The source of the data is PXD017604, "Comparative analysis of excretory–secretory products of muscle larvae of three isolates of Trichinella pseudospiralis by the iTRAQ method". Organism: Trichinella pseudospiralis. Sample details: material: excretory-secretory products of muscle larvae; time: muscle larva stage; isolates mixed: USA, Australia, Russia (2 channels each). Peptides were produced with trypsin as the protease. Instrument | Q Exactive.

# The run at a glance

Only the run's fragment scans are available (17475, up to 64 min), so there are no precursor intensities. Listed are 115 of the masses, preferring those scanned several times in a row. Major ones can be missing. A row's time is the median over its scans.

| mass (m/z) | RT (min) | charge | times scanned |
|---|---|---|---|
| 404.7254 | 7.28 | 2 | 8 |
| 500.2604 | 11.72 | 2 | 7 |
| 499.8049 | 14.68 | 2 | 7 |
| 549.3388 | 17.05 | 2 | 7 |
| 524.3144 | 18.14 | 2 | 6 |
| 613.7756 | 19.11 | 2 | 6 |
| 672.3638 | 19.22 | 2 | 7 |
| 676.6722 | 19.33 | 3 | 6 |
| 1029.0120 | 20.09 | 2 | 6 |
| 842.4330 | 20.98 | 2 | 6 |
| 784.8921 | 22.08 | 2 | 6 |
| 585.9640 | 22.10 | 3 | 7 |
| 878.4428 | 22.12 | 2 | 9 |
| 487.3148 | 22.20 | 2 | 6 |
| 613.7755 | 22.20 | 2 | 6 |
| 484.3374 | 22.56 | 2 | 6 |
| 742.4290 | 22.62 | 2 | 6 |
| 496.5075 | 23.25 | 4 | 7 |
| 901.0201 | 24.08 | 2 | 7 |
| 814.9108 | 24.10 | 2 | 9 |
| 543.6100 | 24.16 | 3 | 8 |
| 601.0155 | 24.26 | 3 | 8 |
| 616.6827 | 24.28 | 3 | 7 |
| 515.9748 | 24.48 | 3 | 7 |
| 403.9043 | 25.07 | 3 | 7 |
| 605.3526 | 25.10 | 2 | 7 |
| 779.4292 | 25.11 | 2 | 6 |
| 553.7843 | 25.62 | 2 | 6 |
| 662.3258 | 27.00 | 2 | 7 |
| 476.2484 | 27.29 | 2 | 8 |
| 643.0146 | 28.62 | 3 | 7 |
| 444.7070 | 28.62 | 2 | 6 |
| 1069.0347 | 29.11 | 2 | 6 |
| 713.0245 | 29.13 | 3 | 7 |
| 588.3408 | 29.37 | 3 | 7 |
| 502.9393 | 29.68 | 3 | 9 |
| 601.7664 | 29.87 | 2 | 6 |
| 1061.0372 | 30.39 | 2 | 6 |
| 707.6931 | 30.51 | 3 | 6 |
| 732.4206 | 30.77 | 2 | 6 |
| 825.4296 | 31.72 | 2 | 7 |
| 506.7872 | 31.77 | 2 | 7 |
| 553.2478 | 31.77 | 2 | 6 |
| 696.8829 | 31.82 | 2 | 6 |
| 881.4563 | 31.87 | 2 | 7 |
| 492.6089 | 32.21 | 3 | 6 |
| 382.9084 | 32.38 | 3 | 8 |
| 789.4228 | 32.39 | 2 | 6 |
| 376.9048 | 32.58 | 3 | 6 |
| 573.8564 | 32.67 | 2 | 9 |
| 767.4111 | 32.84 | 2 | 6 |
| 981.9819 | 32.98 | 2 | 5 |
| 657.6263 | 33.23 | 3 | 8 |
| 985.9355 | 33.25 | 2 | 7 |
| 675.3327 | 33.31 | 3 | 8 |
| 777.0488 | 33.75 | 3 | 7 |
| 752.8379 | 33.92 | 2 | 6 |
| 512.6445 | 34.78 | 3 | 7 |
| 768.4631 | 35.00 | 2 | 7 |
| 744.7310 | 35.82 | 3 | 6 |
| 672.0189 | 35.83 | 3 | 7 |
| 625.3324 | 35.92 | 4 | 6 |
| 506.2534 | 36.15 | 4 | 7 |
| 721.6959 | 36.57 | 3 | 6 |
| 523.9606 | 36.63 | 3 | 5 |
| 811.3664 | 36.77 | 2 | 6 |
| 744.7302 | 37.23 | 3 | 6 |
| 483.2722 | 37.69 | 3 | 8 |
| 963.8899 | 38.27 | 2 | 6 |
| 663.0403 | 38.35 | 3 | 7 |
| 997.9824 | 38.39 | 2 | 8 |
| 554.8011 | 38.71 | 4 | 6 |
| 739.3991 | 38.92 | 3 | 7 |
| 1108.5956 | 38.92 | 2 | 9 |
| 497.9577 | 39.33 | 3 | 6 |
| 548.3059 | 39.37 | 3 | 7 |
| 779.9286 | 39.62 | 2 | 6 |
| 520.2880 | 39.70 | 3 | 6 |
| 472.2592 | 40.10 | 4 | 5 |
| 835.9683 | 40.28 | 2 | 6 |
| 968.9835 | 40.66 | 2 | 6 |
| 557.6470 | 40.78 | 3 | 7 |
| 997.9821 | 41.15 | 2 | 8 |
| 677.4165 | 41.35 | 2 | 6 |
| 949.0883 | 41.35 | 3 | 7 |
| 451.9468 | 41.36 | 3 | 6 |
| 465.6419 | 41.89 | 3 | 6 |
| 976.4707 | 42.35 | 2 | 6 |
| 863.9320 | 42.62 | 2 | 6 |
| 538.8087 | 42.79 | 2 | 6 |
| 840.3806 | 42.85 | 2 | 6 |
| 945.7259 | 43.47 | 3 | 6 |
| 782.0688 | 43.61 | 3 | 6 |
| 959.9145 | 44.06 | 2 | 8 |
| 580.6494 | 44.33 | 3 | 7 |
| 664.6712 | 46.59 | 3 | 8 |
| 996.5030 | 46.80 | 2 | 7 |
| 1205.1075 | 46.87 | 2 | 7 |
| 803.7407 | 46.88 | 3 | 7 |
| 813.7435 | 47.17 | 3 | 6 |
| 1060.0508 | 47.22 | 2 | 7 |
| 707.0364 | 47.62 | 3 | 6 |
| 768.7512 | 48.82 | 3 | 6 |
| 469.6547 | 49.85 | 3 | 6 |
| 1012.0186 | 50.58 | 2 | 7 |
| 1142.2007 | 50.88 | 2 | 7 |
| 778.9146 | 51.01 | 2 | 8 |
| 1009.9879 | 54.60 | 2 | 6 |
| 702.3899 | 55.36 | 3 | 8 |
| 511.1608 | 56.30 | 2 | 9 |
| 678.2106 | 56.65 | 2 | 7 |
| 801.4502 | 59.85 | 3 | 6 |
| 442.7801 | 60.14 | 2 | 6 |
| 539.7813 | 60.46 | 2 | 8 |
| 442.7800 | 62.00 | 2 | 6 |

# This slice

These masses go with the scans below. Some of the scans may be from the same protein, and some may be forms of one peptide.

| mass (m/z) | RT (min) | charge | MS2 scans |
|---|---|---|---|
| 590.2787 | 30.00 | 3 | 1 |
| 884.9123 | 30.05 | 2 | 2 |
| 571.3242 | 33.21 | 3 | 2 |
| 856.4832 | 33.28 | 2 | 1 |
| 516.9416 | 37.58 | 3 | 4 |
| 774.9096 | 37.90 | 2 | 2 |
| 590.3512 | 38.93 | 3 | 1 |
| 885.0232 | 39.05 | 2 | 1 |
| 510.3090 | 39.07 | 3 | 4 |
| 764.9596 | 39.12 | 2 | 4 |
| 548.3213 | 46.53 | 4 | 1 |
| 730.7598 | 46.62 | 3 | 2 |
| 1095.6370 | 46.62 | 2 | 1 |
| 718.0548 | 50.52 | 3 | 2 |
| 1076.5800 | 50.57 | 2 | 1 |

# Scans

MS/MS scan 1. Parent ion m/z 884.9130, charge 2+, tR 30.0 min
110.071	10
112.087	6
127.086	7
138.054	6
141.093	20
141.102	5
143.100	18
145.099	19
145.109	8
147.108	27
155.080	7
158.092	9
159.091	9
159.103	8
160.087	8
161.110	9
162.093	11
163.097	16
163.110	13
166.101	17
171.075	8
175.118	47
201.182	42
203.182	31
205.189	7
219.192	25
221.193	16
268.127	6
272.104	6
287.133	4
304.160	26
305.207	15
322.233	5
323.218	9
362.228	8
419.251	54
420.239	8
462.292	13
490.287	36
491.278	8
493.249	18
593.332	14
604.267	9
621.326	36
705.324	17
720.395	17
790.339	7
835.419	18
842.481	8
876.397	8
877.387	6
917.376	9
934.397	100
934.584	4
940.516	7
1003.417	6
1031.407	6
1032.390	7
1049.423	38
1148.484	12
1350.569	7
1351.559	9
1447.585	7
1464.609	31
Fragment assignments: {"175.12": "y1 +R", "304.16": "y2 +E", "604.27": "y5 +GNE", "790.34": "y6 +W", "877.39": "y7 +S", "934.40": "y8 +G", "1049.42": "y9 +N[Deamidated]", "1148.48": "y10 +V", "1350.57": "y12 +AM", "419.25": "b1 +[iTRAQ8plex]-N", "490.29": "b2 +A", "621.33": "b3 +M", "720.40": "b4 +V", "835.42": "b5 +N[Deamidated]", "158.09": "y1-NH3", "287.13": "y2-NH3", "917.38": "y8-NH3", "1031.41": "y9-H2O", "1032.39": "y9-NH3", "462.29": "a2", "593.33": "a3", "876.40": "prec-NH3^2", "112.09": "Imm-R-NH3", "159.09": "Imm-W"}
Peptide: [iTRAQ8plex]-NAMVN[Deamidated]GSWGNEER
How sure: 99%
Other candidates: none
From: Galectin (GAL-1, A0A0V1KBC1)

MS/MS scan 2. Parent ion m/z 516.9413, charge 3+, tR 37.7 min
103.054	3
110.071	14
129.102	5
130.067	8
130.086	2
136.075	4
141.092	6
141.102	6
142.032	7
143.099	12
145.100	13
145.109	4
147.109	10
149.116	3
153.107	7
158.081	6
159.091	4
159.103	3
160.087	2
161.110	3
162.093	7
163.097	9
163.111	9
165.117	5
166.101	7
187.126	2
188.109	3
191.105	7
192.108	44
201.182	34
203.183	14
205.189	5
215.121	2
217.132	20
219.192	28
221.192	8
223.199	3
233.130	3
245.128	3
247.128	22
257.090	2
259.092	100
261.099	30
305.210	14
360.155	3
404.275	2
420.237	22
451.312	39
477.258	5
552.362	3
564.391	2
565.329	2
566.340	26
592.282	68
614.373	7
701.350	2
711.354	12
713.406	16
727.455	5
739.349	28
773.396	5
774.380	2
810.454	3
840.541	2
Fragment assignments: {"451.31": "y1 +K[iTRAQ8plex]", "566.34": "y2 +D", "713.41": "y3 +F", "810.45": "y4 +P", "420.24": "b1 +[iTRAQ8plex]-N[Deamidated]", "477.26": "b2 +G", "592.28": "b3 +D", "739.35": "b4 +F", "711.35": "a4", "360.16": "int DFP", "305.21": "intact tag"}
Peptide: [iTRAQ8plex]-N[Deamidated]GDFPFDK[iTRAQ8plex]
How sure: 99%
Other candidates: none
From: Galectin (GAL-1, A0A0V1KBC1)

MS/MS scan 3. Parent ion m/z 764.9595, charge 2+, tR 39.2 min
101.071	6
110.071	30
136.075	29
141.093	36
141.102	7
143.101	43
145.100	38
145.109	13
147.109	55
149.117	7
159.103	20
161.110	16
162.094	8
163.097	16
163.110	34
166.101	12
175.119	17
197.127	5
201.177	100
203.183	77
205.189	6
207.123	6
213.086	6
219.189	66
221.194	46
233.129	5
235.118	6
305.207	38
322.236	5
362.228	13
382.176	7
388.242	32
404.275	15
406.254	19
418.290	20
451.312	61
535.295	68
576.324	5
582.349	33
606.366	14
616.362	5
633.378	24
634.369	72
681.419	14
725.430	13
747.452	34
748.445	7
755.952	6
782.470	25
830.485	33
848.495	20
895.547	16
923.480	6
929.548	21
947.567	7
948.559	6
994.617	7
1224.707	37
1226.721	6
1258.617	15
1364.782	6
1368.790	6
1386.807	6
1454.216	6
Fragment assignments: {"451.31": "y1 +K[iTRAQ8plex]", "582.35": "y2 +M", "681.42": "y3 +V", "782.47": "y4 +T", "895.55": "y5 +L", "994.62": "y6 +V", "406.25": "b1 +[iTRAQ8plex]-T", "535.30": "b2 +E", "634.37": "b3 +V", "747.45": "b4 +L", "848.50": "b5 +T", "947.57": "b6 +V", "616.36": "b3-H2O", "830.49": "b5-H2O", "929.55": "b6-H2O", "606.37": "a3", "755.95": "prec-H2O^2", "305.21": "intact tag"}
Peptide: [iTRAQ8plex]-TEVLTVMK[iTRAQ8plex]
How sure: 99%
Other candidates: none
From: Putative nudix hydrolase 6 (ndx-6, A0A0V1J7S3)

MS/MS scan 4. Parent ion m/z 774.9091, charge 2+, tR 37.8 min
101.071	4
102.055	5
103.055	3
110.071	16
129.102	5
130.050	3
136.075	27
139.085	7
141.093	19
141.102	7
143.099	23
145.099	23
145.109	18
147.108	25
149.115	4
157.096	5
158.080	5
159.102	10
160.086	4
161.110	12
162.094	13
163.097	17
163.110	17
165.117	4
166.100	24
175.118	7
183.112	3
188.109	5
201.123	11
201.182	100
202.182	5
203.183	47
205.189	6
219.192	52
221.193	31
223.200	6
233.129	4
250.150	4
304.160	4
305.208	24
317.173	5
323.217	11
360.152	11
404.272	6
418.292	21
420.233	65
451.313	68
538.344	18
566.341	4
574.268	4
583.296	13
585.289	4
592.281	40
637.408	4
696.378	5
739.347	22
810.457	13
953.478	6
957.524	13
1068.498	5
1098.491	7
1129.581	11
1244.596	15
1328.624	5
Same neutral mass as scan 2, in a different charge state and at about the same time. Recurring here: scan 2's b1, b3, b4, y1, y2 and y4.
Fragment assignments: {"451.31": "y1 +K[iTRAQ8plex]", "566.34": "y2 +D", "810.46": "y4 +PF", "957.52": "y5 +F", "420.23": "b1 +[iTRAQ8plex]-N[Deamidated]", "592.28": "b3 +GD", "739.35": "b4 +F", "1098.49": "b7 +PFD", "696.38": "y3-NH3", "574.27": "b3-H2O", "360.15": "int DFP", "305.21": "intact tag"}
Peptide: [iTRAQ8plex]-N[Deamidated]GDFPFDK[iTRAQ8plex]
How sure: 99%
Other candidates: none
From: Galectin (GAL-1, A0A0V1KBC1)

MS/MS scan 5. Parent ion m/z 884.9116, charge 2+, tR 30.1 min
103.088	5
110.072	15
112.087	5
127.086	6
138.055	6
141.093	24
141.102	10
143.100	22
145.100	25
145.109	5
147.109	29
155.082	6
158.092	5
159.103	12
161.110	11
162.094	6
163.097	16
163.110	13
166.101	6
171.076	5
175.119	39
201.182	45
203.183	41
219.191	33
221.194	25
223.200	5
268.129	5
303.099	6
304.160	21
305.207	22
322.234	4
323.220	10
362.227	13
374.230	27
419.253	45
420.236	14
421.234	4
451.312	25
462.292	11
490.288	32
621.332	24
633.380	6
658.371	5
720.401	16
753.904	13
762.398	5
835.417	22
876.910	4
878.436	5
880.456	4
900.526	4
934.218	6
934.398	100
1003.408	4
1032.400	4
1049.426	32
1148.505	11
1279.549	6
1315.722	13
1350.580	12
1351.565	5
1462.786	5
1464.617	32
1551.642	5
The same precursor as scan 1 and at about the same time. Recurring here: scan 1's b4, b5, y1, y2, y8, y9, y10 and y12.
Fragment assignments: {"175.12": "y1 +R", "304.16": "y2 +E", "934.40": "y8", "1049.43": "y9 +N[Deamidated]", "1148.51": "y10 +V", "1279.55": "y11 +M", "1350.58": "y12 +A", "419.25": "b1 +[iTRAQ8plex]-N", "490.29": "b2 +A", "621.33": "b3 +M", "720.40": "b4 +V", "835.42": "b5 +N[Deamidated]", "158.09": "y1-NH3", "1032.40": "y9-NH3", "462.29": "a2", "112.09": "Imm-R-NH3"}
Peptide: [iTRAQ8plex]-NAMVN[Deamidated]GSWGNEER
How sure: 99%
Other candidates: none
From: Galectin (GAL-1, A0A0V1KBC1)

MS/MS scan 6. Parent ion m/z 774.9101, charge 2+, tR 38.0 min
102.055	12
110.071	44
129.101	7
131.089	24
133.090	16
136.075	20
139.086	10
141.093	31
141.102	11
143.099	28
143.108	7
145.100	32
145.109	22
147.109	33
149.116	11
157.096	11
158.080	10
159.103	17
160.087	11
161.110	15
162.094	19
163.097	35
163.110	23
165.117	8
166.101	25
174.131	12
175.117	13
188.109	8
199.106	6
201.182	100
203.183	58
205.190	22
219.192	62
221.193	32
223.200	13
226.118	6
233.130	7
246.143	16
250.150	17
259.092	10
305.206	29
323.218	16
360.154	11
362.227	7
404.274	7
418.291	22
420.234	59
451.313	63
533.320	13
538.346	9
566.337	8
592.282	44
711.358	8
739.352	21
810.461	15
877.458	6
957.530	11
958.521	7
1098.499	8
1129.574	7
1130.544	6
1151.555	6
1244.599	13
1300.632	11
The same precursor as scan 4 and at about the same time. Shared peaks include scan 4's b1, b3, b4, b7, y1, y2, y4 and y5.
Fragment assignments: {"451.31": "y1 +K[iTRAQ8plex]", "566.34": "y2 +D", "810.46": "y4 +PF", "957.53": "y5 +F", "1129.57": "y7 +GD", "420.23": "b1 +[iTRAQ8plex]-N[Deamidated]", "592.28": "b3 +GD", "739.35": "b4 +F", "1098.50": "b7 +PFD", "711.36": "a4"}
Peptide: [iTRAQ8plex]-N[Deamidated]GDFPFDK[iTRAQ8plex]
How sure: 99%
Other candidates: none
From: Galectin (GAL-1, A0A0V1KBC1)

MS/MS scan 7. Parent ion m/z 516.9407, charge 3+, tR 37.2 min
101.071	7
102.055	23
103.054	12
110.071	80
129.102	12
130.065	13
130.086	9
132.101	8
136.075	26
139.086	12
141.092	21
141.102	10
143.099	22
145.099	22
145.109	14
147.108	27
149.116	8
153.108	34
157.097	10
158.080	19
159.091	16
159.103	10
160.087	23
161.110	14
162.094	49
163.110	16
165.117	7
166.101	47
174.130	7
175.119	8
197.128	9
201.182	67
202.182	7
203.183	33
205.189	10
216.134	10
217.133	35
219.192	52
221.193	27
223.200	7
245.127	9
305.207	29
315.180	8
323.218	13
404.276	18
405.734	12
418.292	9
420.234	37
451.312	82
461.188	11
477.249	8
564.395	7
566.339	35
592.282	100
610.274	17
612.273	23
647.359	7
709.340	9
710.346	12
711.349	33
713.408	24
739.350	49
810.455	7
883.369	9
The same precursor as scan 2 and at about the same time. Shared peaks include scan 2's b1, b2, b3, b4, y1, y2, y3 and y4.
Fragment assignments: {"451.31": "y1 +K[iTRAQ8plex]", "566.34": "y2 +D", "713.41": "y3 +F", "810.46": "y4 +P", "405.73": "y4^2", "420.23": "b1 +[iTRAQ8plex]-N[Deamidated]", "477.25": "b2 +G", "592.28": "b3 +D", "739.35": "b4 +F", "305.21": "intact tag"}
Peptide: [iTRAQ8plex]-N[Deamidated]GDFPFDK[iTRAQ8plex]
How sure: 99%
Other candidates: none
From: Galectin (GAL-1, A0A0V1KBC1)

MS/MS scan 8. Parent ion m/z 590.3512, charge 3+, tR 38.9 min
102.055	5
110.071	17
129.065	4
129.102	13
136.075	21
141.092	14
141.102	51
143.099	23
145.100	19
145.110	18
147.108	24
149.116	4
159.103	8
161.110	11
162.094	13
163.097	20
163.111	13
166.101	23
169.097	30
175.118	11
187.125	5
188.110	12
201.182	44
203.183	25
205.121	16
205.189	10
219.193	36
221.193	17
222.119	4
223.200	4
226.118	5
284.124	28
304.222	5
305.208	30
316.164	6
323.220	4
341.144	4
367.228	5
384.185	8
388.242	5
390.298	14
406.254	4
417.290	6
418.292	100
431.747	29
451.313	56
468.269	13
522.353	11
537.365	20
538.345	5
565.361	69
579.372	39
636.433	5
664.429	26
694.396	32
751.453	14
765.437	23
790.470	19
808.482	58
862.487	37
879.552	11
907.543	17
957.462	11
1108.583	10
Fragment assignments: {"451.31": "y1 +K[iTRAQ8plex]", "522.35": "y2 +A", "579.37": "y3 +G", "694.40": "y4 +D", "765.44": "y5 +A", "862.49": "y6 +P", "431.75": "y6^2", "418.29": "b1 +[iTRAQ8plex]-L", "565.36": "b2 +F", "664.43": "b3 +V", "751.45": "b4 +S", "808.48": "b5 +G", "907.54": "b6 +V", "790.47": "b5-H2O", "390.30": "a1", "537.37": "a2", "636.43": "a3", "879.55": "a6", "129.07": "int GA", "141.10": "int PA-CO", "169.10": "int PA", "284.12": "int PAD", "341.14": "int PADG", "305.21": "intact tag"}
Peptide: [iTRAQ8plex]-LFVSGVPADGAK[iTRAQ8plex]
How sure: 99%
Other candidates: none
From: Galectin (GAL-1, A0A0V1KBC1)

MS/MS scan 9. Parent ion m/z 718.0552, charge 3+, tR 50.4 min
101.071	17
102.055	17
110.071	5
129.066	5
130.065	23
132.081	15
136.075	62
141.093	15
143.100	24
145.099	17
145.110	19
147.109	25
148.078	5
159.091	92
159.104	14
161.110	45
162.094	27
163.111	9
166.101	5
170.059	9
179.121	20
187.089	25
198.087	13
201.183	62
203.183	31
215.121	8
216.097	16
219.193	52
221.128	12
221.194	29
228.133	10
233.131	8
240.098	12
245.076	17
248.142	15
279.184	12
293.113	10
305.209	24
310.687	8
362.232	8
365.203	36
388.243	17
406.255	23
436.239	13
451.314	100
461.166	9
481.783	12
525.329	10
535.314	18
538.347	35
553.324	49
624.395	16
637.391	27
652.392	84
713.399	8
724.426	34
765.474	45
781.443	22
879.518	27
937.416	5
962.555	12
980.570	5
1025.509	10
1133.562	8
Fragment assignments: {"451.31": "y1 +K[iTRAQ8plex]", "637.39": "y2 +W", "724.43": "y3 +S", "781.44": "y4 +G", "1025.51": "y6 +DE", "406.26": "b1 +[iTRAQ8plex]-T", "553.32": "b2 +F", "652.39": "b3 +V", "765.47": "b4 +L", "879.52": "b5 +N", "980.57": "b6 +T", "310.69": "y2-NH3^2", "535.31": "b2-H2O", "962.56": "b6-H2O", "525.33": "a2", "624.40": "a3", "102.06": "Imm-E", "159.09": "Imm-W", "305.21": "intact tag"}
Peptide: [iTRAQ8plex]-TFVLNTFDEGSWK[iTRAQ8plex]
How sure: 99%
Other candidates: none
From: Galectin (GAL-1, A0A0V1KBC1)

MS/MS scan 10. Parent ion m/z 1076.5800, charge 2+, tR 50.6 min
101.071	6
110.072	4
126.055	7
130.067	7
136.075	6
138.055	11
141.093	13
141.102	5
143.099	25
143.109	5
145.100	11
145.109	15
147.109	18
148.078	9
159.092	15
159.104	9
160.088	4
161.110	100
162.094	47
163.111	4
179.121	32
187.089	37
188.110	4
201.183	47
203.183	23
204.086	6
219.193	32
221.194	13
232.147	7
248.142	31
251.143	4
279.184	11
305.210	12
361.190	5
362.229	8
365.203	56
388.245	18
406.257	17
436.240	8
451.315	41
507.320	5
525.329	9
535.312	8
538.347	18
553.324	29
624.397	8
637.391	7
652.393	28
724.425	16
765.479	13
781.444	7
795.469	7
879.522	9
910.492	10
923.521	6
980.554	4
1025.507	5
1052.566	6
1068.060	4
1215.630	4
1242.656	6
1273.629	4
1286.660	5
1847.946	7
The same neutral mass as scan 9, at another charge and at about the same time. Shared peaks include scan 9's b4, b5, b6, y1, y2, y3, y4 and y6.
Fragment assignments: {"451.32": "y1 +K[iTRAQ8plex]", "637.39": "y2 +W", "724.43": "y3 +S", "781.44": "y4 +G", "910.49": "y5 +E", "1025.51": "y6 +D", "1273.63": "y8 +TF", "406.26": "b1 +[iTRAQ8plex]-T", "553.32": "b2 +F", "652.39": "b3 +V", "765.48": "b4 +L", "879.52": "b5 +N", "980.55": "b6 +T", "1242.66": "b8 +FD", "535.31": "b2-H2O", "525.33": "a2", "624.40": "a3", "1068.06": "prec-NH3^2", "159.09": "Imm-W", "305.21": "intact tag"}
Peptide: [iTRAQ8plex]-TFVLNTFDEGSWK[iTRAQ8plex]
How sure: 99%
Other candidates: none
From: Galectin (GAL-1, A0A0V1KBC1)

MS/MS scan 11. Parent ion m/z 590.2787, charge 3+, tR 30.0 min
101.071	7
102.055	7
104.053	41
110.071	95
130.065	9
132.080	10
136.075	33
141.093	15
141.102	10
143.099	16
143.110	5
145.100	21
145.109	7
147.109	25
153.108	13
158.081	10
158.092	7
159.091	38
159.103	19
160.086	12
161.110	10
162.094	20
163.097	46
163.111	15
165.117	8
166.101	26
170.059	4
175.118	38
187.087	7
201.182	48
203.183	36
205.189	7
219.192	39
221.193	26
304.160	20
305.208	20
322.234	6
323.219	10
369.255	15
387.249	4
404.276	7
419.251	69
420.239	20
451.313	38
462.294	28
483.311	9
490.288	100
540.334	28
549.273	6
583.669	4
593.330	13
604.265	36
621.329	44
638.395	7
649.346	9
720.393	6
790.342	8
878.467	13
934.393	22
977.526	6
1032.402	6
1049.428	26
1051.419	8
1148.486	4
Same neutral mass as scan 1, in a different charge state and at about the same time. Shared peaks include that scan's b4, y1, y2, y5, y6, y8, y9 and y10.
Fragment assignments: {"175.12": "y1 +R", "304.16": "y2 +E", "604.27": "y5 +GNE", "790.34": "y6 +W", "934.39": "y8 +GS", "1049.43": "y9 +N[Deamidated]", "1148.49": "y10 +V", "419.25": "b1 +[iTRAQ8plex]-N", "490.29": "b2 +A", "621.33": "b3 +M", "720.39": "b4 +V", "158.09": "y1-NH3", "1032.40": "y9-NH3", "462.29": "a2", "593.33": "a3", "102.06": "Imm-E", "104.05": "Imm-M", "159.09": "Imm-W", "305.21": "intact tag"}
Peptide: [iTRAQ8plex]-NAMVN[Deamidated]GSWGNEER
How sure: 90%
Other candidates: none
From: Galectin (GAL-1, A0A0V1KBC1)

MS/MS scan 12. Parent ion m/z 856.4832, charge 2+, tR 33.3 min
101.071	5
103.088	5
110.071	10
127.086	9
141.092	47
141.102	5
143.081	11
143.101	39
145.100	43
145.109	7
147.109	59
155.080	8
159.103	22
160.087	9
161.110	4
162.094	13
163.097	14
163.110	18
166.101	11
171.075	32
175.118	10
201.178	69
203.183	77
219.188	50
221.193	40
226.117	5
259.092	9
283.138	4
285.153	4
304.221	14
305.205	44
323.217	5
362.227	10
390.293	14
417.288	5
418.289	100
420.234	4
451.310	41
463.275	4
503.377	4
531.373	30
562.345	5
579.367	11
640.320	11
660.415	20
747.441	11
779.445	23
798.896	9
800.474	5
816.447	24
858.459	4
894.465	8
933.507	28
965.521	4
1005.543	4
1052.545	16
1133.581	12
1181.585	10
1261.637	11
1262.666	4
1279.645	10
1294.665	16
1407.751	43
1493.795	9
Fragment assignments: {"451.31": "y1 +K[iTRAQ8plex]", "579.37": "y2 +Q", "779.45": "y4 +AE", "894.47": "y5 +D", "965.52": "y6 +A", "1052.55": "y7 +S", "1181.59": "y8 +E", "1294.67": "y9 +L", "418.29": "b1 +[iTRAQ8plex]-L", "531.37": "b2 +L", "660.42": "b3 +E", "747.44": "b4 +S", "933.51": "b6 +AD", "1133.58": "b8 +AE", "1261.64": "b9 +Q", "562.35": "y2-NH3", "800.47": "b5-H2O", "390.29": "a1", "503.38": "a2", "101.07": "Imm-Q"}
Peptide: [iTRAQ8plex]-LLESADAEQK[iTRAQ8plex]
How sure: 99%
Other candidates: none
From: Putative nudix hydrolase 6 (ndx-6, A0A0V1J7S3)

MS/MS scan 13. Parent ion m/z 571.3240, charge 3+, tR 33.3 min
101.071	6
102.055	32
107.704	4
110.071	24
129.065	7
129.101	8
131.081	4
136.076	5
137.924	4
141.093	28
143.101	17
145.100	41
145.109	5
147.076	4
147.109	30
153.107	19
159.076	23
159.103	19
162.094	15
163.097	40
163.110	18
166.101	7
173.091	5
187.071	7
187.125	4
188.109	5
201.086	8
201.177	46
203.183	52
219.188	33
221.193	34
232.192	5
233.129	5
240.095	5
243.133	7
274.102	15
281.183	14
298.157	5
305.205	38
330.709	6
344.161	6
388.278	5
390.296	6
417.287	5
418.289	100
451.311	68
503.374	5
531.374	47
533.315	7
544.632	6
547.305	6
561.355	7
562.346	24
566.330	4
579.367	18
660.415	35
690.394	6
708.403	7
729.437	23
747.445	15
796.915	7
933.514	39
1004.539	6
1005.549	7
Same neutral mass as scan 12, in a different charge state and at about the same time. The peaks in common include scan 12's b1, b2, b3, b4, b6, y1 and y2.
Fragment assignments: {"451.31": "y1 +K[iTRAQ8plex]", "579.37": "y2 +Q", "708.40": "y3 +E", "418.29": "b1 +[iTRAQ8plex]-L", "531.37": "b2 +L", "660.42": "b3 +E", "747.45": "b4 +S", "933.51": "b6 +AD", "1004.54": "b7 +A", "561.36": "y2-H2O", "562.35": "y2-NH3", "690.39": "y3-H2O", "729.44": "b4-H2O", "390.30": "a1", "503.37": "a2", "274.10": "int SAD", "101.07": "Imm-Q", "102.06": "Imm-E"}
Peptide: [iTRAQ8plex]-LLESADAEQK[iTRAQ8plex]
How sure: 99%
Other candidates: none
From: Putative nudix hydrolase 6 (ndx-6, A0A0V1J7S3)

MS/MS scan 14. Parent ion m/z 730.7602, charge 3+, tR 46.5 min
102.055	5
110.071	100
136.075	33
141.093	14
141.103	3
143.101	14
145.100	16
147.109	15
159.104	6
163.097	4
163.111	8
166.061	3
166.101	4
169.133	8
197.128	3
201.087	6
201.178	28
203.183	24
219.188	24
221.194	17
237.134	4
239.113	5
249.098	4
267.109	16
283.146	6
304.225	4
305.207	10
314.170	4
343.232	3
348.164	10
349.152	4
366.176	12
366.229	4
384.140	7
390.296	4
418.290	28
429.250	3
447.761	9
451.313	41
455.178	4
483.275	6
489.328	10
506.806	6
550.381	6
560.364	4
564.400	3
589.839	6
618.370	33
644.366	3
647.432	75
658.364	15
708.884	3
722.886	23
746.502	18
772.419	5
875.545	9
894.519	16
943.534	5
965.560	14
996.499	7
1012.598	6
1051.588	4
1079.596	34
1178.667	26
Fragment assignments: {"451.31": "y1 +K[iTRAQ8plex]", "550.38": "y2 +V", "647.43": "y3 +P", "746.50": "y4 +V", "875.55": "y5 +E", "1012.60": "y6 +H", "506.81": "y6^2", "418.29": "b1 +[iTRAQ8plex]-L", "489.33": "b2 +A", "618.37": "b3 +E", "894.52": "b5 +IY", "965.56": "b6 +A", "1079.60": "b7 +N", "1178.67": "b8 +V", "658.36": "b9^2 +H", "722.89": "b10^2 +E", "772.42": "b11^2 +V", "390.30": "a1", "169.13": "int VP-CO", "197.13": "int VP", "201.09": "int AE", "237.13": "int VH", "239.11": "int HE-CO", "249.10": "int HE-H2O", "267.11": "int HE", "314.17": "int AEI", "348.16": "int VHE-H2O", "366.18": "int VHE", "102.06": "Imm-E", "110.07": "Imm-H", "136.08": "Imm-Y"}
Peptide: [iTRAQ8plex]-LAEIYANVHEVPVK[iTRAQ8plex]
How sure: 99%
Other candidates: none
From: Putative nudix hydrolase 6 (ndx-6, A0A0V1J7S3)

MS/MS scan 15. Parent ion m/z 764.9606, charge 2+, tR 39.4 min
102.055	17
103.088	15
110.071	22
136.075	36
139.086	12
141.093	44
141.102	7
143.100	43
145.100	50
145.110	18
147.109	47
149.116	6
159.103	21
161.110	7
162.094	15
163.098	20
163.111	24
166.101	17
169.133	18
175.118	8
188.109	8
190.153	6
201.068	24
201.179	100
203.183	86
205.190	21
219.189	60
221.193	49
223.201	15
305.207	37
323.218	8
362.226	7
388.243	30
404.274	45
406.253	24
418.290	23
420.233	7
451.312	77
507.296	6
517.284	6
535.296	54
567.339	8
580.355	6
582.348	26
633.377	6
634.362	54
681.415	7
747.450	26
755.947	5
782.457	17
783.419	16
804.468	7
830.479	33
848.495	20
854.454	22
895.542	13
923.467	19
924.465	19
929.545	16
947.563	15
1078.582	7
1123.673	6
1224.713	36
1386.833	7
Same precursor as scan 3 and at about the same time. Shared peaks include scan 3's b4, b5, b6, y1, y2, y3, y4 and y5.
Fragment assignments: {"451.31": "y1 +K[iTRAQ8plex]", "582.35": "y2 +M", "681.42": "y3 +V", "782.46": "y4 +T", "895.54": "y5 +L", "1123.67": "y7 +EV", "406.25": "b1 +[iTRAQ8plex]-T", "535.30": "b2 +E", "634.36": "b3 +V", "747.45": "b4 +L", "848.50": "b5 +T", "947.56": "b6 +V", "1078.58": "b7 +M", "517.28": "b2-H2O", "830.48": "b5-H2O", "929.55": "b6-H2O", "507.30": "a2", "755.95": "prec-H2O^2", "102.06": "Imm-E", "305.21": "intact tag"}
Peptide: [iTRAQ8plex]-TEVLTVMK[iTRAQ8plex]
How sure: 99%
Other candidates: none
From: Putative nudix hydrolase 6 (ndx-6, A0A0V1J7S3)

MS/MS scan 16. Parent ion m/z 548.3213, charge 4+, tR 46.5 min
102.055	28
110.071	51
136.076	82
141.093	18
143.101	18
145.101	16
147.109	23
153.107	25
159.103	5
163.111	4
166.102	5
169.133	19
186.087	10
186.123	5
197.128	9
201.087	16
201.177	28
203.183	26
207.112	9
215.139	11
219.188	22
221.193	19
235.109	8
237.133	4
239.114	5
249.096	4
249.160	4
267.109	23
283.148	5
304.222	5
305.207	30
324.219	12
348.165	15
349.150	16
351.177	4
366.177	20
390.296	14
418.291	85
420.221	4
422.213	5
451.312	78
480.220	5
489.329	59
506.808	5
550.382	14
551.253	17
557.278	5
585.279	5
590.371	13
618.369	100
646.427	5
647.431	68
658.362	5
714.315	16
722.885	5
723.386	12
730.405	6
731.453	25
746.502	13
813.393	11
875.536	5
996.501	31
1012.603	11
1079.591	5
Same neutral mass as scan 14, in a different charge state and at about the same time. Shared peaks include that scan's b10^2, y1, y2, y3, y4, y5, y6 and y6^2.
Fragment assignments: {"451.31": "y1 +K[iTRAQ8plex]", "550.38": "y2 +V", "647.43": "y3 +P", "324.22": "y3^2", "746.50": "y4 +V", "875.54": "y5 +E", "1012.60": "y6 +H", "506.81": "y6^2", "730.41": "y10^2", "418.29": "b1 +[iTRAQ8plex]-L", "489.33": "b2 +A", "618.37": "b3 +E", "731.45": "b4 +I", "1079.59": "b7 +YAN", "658.36": "b9^2 +VH", "722.89": "b10^2 +E", "390.30": "a1", "590.37": "a3", "169.13": "int VP-CO", "186.09": "int AN", "197.13": "int VP", "237.13": "int VH", "351.18": "int NVH", "422.21": "int ANVH", "102.06": "Imm-E", "110.07": "Imm-H", "136.08": "Imm-Y", "305.21": "intact tag"}
Peptide: [iTRAQ8plex]-LAEIYANVHEVPVK[iTRAQ8plex]
How sure: 99%
Other candidates: none
From: Putative nudix hydrolase 6 (ndx-6, A0A0V1J7S3)

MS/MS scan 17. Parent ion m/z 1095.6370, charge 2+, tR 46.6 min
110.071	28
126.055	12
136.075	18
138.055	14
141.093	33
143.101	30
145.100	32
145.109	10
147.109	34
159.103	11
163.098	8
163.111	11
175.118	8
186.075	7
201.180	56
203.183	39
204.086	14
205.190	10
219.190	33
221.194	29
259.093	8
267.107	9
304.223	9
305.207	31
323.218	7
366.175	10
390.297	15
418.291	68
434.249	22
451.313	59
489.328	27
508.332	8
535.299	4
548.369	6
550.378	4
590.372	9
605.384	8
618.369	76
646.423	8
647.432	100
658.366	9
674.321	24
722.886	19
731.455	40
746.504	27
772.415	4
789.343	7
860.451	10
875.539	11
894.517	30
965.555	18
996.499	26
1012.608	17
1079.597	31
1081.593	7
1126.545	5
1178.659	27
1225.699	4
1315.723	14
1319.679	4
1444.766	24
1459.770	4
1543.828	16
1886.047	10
The same neutral mass as scan 14, at another charge and at about the same time. Recurring here: scan 14's b10^2, b11^2, y1, y2, y3, y4, y5 and y6.
Fragment assignments: {"451.31": "y1 +K[iTRAQ8plex]", "550.38": "y2 +V", "647.43": "y3 +P", "746.50": "y4 +V", "875.54": "y5 +E", "1012.61": "y6 +H", "1225.70": "y8 +NV", "418.29": "b1 +[iTRAQ8plex]-L", "489.33": "b2 +A", "618.37": "b3 +E", "731.46": "b4 +I", "894.52": "b5 +Y", "965.56": "b6 +A", "1079.60": "b7 +N", "1178.66": "b8 +V", "1315.72": "b9 +H", "658.37": "b9^2", "1444.77": "b10 +E", "722.89": "b10^2", "1543.83": "b11 +V", "772.42": "b11^2", "390.30": "a1", "590.37": "a3", "267.11": "int HE", "366.18": "int VHE", "110.07": "Imm-H", "136.08": "Imm-Y"}
Peptide: [iTRAQ8plex]-LAEIYANVHEVPVK[iTRAQ8plex]
How sure: 99%
Other candidates: none
From: Putative nudix hydrolase 6 (ndx-6, A0A0V1J7S3)

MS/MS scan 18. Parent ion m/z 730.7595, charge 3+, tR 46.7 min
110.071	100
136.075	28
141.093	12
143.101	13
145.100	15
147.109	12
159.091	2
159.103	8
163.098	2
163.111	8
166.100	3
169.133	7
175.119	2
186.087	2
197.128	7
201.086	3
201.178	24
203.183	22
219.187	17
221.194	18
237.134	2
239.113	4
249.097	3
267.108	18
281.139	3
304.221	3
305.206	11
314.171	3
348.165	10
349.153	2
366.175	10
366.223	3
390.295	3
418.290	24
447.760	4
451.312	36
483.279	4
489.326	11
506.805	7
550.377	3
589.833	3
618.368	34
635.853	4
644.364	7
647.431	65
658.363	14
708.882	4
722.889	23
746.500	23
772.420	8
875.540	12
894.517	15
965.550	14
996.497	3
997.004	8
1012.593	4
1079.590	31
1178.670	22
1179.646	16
The same neutral mass as scan 16, at another charge and at about the same time. Recurring here: that scan's b10^2, y1, y2, y3, y4, y5, y6 and y6^2.
Fragment assignments: {"451.31": "y1 +K[iTRAQ8plex]", "550.38": "y2 +V", "647.43": "y3 +P", "746.50": "y4 +V", "875.54": "y5 +E", "1012.59": "y6 +H", "506.81": "y6^2", "418.29": "b1 +[iTRAQ8plex]-L", "489.33": "b2 +A", "618.37": "b3 +E", "894.52": "b5 +IY", "965.55": "b6 +A", "1079.59": "b7 +N", "1178.67": "b8 +V", "658.36": "b9^2 +H", "722.89": "b10^2 +E", "772.42": "b11^2 +V", "390.30": "a1", "169.13": "int VP-CO", "197.13": "int VP", "201.09": "int AE", "237.13": "int VH", "239.11": "int HE-CO", "249.10": "int HE-H2O", "267.11": "int HE", "348.17": "int VHE-H2O", "366.18": "int VHE", "110.07": "Imm-H", "136.08": "Imm-Y", "305.21": "intact tag"}
Peptide: [iTRAQ8plex]-LAEIYANVHEVPVK[iTRAQ8plex]
How sure: 99%
Other candidates: none
From: Putative nudix hydrolase 6 (ndx-6, A0A0V1J7S3)

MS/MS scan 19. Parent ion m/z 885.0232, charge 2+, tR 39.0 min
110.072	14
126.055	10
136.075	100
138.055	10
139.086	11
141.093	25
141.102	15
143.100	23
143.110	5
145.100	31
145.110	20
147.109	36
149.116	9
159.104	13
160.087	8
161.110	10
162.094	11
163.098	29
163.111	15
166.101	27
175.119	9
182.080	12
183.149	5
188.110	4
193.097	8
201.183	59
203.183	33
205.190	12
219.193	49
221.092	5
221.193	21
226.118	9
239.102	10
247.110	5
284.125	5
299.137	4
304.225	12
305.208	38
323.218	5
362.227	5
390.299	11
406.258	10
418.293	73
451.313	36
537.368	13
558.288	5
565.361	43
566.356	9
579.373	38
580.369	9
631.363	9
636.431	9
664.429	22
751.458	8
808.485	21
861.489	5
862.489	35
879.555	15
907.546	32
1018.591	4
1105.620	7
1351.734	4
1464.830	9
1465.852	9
The same neutral mass as scan 8, at another charge and at about the same time. The peaks in common include that scan's b2, b3, b4, b5, b6, y1, y3 and y6.
Fragment assignments: {"451.31": "y1 +K[iTRAQ8plex]", "579.37": "y3 +GA", "862.49": "y6 +PAD", "1018.59": "y8 +GV", "1105.62": "y9 +S", "1351.73": "y11 +FV", "418.29": "b1 +[iTRAQ8plex]-L", "565.36": "b2 +F", "664.43": "b3 +V", "751.46": "b4 +S", "808.49": "b5 +G", "907.55": "b6 +V", "390.30": "a1", "537.37": "a2", "636.43": "a3", "879.56": "a6", "305.21": "intact tag"}
Peptide: [iTRAQ8plex]-LFVSGVPADGAK[iTRAQ8plex]
How sure: 99%
Other candidates: none
From: Galectin (GAL-1, A0A0V1KBC1)

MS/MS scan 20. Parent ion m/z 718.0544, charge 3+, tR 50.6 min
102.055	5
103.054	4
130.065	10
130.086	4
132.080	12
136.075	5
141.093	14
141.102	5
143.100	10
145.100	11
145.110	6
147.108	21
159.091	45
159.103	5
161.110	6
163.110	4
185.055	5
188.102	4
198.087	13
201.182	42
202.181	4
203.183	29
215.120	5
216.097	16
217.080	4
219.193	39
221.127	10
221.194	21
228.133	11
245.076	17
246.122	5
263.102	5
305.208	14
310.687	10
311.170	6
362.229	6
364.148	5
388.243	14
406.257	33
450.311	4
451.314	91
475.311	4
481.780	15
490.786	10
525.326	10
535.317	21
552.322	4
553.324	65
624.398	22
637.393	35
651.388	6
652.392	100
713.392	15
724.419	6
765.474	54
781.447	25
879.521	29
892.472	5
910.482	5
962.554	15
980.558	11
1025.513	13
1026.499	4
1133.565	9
The same precursor as scan 9 and at about the same time. Shared peaks include scan 9's b4, b5, b6, y1, y2, y3, y4 and y6.
Fragment assignments: {"451.31": "y1 +K[iTRAQ8plex]", "637.39": "y2 +W", "724.42": "y3 +S", "781.45": "y4 +G", "910.48": "y5 +E", "1025.51": "y6 +D", "406.26": "b1 +[iTRAQ8plex]-T", "553.32": "b2 +F", "652.39": "b3 +V", "765.47": "b4 +L", "879.52": "b5 +N", "980.56": "b6 +T", "310.69": "y2-NH3^2", "892.47": "y5-H2O", "535.32": "b2-H2O", "962.55": "b6-H2O", "525.33": "a2", "624.40": "a3", "188.10": "int NT-CO", "198.09": "int NT-H2O", "216.10": "int NT", "217.08": "int DE-CO", "228.13": "int LN", "245.08": "int DE", "263.10": "int FD", "364.15": "int TFD", "102.06": "Imm-E", "159.09": "Imm-W", "305.21": "intact tag"}
Peptide: [iTRAQ8plex]-TFVLNTFDEGSWK[iTRAQ8plex]
How sure: 99%
Other candidates: none
From: Galectin (GAL-1, A0A0V1KBC1)

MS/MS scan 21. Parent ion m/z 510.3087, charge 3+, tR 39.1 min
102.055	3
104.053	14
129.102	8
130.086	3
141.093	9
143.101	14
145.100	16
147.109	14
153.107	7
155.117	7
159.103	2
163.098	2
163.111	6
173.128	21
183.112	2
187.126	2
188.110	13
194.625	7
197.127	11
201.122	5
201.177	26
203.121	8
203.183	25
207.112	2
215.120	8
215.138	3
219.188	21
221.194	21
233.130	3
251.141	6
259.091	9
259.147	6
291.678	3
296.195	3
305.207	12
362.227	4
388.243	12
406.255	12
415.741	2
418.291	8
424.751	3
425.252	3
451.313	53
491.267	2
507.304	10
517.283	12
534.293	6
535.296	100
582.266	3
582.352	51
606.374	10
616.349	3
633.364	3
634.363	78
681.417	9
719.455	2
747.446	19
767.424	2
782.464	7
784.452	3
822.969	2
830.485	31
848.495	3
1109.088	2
Same neutral mass as scan 3, in a different charge state and at about the same time. The peaks in common include scan 3's b2, b3, b4, b5, y1, y2, y3 and y4.
Fragment assignments: {"451.31": "y1 +K[iTRAQ8plex]", "582.35": "y2 +M", "291.68": "y2^2", "681.42": "y3 +V", "782.46": "y4 +T", "406.26": "b1 +[iTRAQ8plex]-T", "535.30": "b2 +E", "634.36": "b3 +V", "747.45": "b4 +L", "848.50": "b5 +T", "517.28": "b2-H2O", "616.35": "b3-H2O", "830.49": "b5-H2O", "507.30": "a2", "606.37": "a3", "719.46": "a4", "173.13": "int TV-CO", "183.11": "int TV-H2O", "197.13": "int LT-H2O", "201.12": "int TV", "215.14": "int LT", "104.05": "Imm-M", "305.21": "intact tag"}
Peptide: [iTRAQ8plex]-TEVLTVMK[iTRAQ8plex]
How sure: 99%
Other candidates: none
From: Putative nudix hydrolase 6 (ndx-6, A0A0V1J7S3)

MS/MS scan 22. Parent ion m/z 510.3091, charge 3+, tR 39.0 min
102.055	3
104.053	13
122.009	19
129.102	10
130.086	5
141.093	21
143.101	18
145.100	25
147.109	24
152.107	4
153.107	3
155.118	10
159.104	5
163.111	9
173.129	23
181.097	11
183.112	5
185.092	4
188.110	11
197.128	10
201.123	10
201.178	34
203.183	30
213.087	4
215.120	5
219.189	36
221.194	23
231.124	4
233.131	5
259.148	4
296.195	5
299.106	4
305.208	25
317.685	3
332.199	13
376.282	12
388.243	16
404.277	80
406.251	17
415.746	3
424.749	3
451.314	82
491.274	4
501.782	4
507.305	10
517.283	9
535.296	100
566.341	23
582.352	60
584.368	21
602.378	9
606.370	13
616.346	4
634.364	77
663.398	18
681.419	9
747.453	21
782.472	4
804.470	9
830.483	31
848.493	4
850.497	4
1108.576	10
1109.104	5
Same neutral mass as scan 3, in a different charge state and at about the same time. Recurring here: scan 3's b2, b3, b4, b5, y1, y2, y3 and y4.
Fragment assignments: {"451.31": "y1 +K[iTRAQ8plex]", "582.35": "y2 +M", "681.42": "y3 +V", "782.47": "y4 +T", "406.25": "b1 +[iTRAQ8plex]-T", "535.30": "b2 +E", "634.36": "b3 +V", "747.45": "b4 +L", "848.49": "b5 +T", "517.28": "b2-H2O", "830.48": "b5-H2O", "507.31": "a2", "606.37": "a3", "104.05": "Imm-M", "305.21": "intact tag"}
Peptide: [iTRAQ8plex]-TEVLTVMK[iTRAQ8plex]
How sure: 99%
Other candidates: none
From: Putative nudix hydrolase 6 (ndx-6, A0A0V1J7S3)

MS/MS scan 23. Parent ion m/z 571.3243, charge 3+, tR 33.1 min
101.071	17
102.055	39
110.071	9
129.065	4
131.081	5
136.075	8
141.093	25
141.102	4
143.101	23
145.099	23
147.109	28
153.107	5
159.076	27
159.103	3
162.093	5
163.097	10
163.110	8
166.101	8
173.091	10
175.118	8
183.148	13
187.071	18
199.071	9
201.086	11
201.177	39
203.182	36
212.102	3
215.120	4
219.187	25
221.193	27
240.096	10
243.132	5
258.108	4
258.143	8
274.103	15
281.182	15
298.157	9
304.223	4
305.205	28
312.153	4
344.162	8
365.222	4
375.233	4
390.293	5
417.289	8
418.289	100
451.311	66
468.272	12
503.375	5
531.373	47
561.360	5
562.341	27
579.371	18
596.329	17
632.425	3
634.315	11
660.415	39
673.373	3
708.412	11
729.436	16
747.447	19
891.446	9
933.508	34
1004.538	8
Same neutral mass as scan 12, at another charge and at about the same time. Recurring here: that scan's b1, b2, b3, b4, b6, y1 and y2.
Fragment assignments: {"451.31": "y1 +K[iTRAQ8plex]", "579.37": "y2 +Q", "708.41": "y3 +E", "418.29": "b1 +[iTRAQ8plex]-L", "531.37": "b2 +L", "660.42": "b3 +E", "747.45": "b4 +S", "933.51": "b6 +AD", "1004.54": "b7 +A", "561.36": "y2-H2O", "562.34": "y2-NH3", "729.44": "b4-H2O", "390.29": "a1", "503.38": "a2", "632.43": "a3", "101.07": "Imm-Q", "102.06": "Imm-E"}
Peptide: [iTRAQ8plex]-LLESADAEQK[iTRAQ8plex]
How sure: 99%
Other candidates: none
From: Putative nudix hydrolase 6 (ndx-6, A0A0V1J7S3)

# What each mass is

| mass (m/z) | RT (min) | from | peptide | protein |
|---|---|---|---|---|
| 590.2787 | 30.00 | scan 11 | [iTRAQ8plex]-NAMVN[Deamidated]GSWGNEER | GAL-1 |
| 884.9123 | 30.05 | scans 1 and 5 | [iTRAQ8plex]-NAMVN[Deamidated]GSWGNEER | GAL-1 |
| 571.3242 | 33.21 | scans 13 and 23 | [iTRAQ8plex]-LLESADAEQK[iTRAQ8plex] | ndx-6 |
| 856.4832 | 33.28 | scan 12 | [iTRAQ8plex]-LLESADAEQK[iTRAQ8plex] | ndx-6 |
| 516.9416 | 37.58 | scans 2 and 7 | [iTRAQ8plex]-N[Deamidated]GDFPFDK[iTRAQ8plex] | GAL-1 |
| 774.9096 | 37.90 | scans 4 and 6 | [iTRAQ8plex]-N[Deamidated]GDFPFDK[iTRAQ8plex] | GAL-1 |
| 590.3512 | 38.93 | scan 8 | [iTRAQ8plex]-LFVSGVPADGAK[iTRAQ8plex] | GAL-1 |
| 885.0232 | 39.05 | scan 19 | [iTRAQ8plex]-LFVSGVPADGAK[iTRAQ8plex] | GAL-1 |
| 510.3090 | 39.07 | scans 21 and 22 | [iTRAQ8plex]-TEVLTVMK[iTRAQ8plex] | ndx-6 |
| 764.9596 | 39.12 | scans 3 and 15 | [iTRAQ8plex]-TEVLTVMK[iTRAQ8plex] | ndx-6 |
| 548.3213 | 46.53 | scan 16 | [iTRAQ8plex]-LAEIYANVHEVPVK[iTRAQ8plex] | ndx-6 |
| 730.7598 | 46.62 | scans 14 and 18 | [iTRAQ8plex]-LAEIYANVHEVPVK[iTRAQ8plex] | ndx-6 |
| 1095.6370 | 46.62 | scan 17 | [iTRAQ8plex]-LAEIYANVHEVPVK[iTRAQ8plex] | ndx-6 |
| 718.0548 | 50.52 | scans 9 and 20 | [iTRAQ8plex]-TFVLNTFDEGSWK[iTRAQ8plex] | GAL-1 |
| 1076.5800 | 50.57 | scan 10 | [iTRAQ8plex]-TFVLNTFDEGSWK[iTRAQ8plex] | GAL-1 |

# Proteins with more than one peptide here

- Scans 1, 2, 4, 5, 6, 7, 8, 9, 10, 11, 19 and 20: 4 peptides of Galectin (GAL-1, A0A0V1KBC1). These scans cover residues 117-129, 214-225 and 253-273 of its 326 residues.
- Scans 3, 12, 13, 14, 15, 16, 17, 18, 21, 22 and 23: 3 peptides of Putative nudix hydrolase 6 (ndx-6, A0A0V1J7S3). These scans cover residues 50-59, 287-294 and 340-353 of its 465 residues.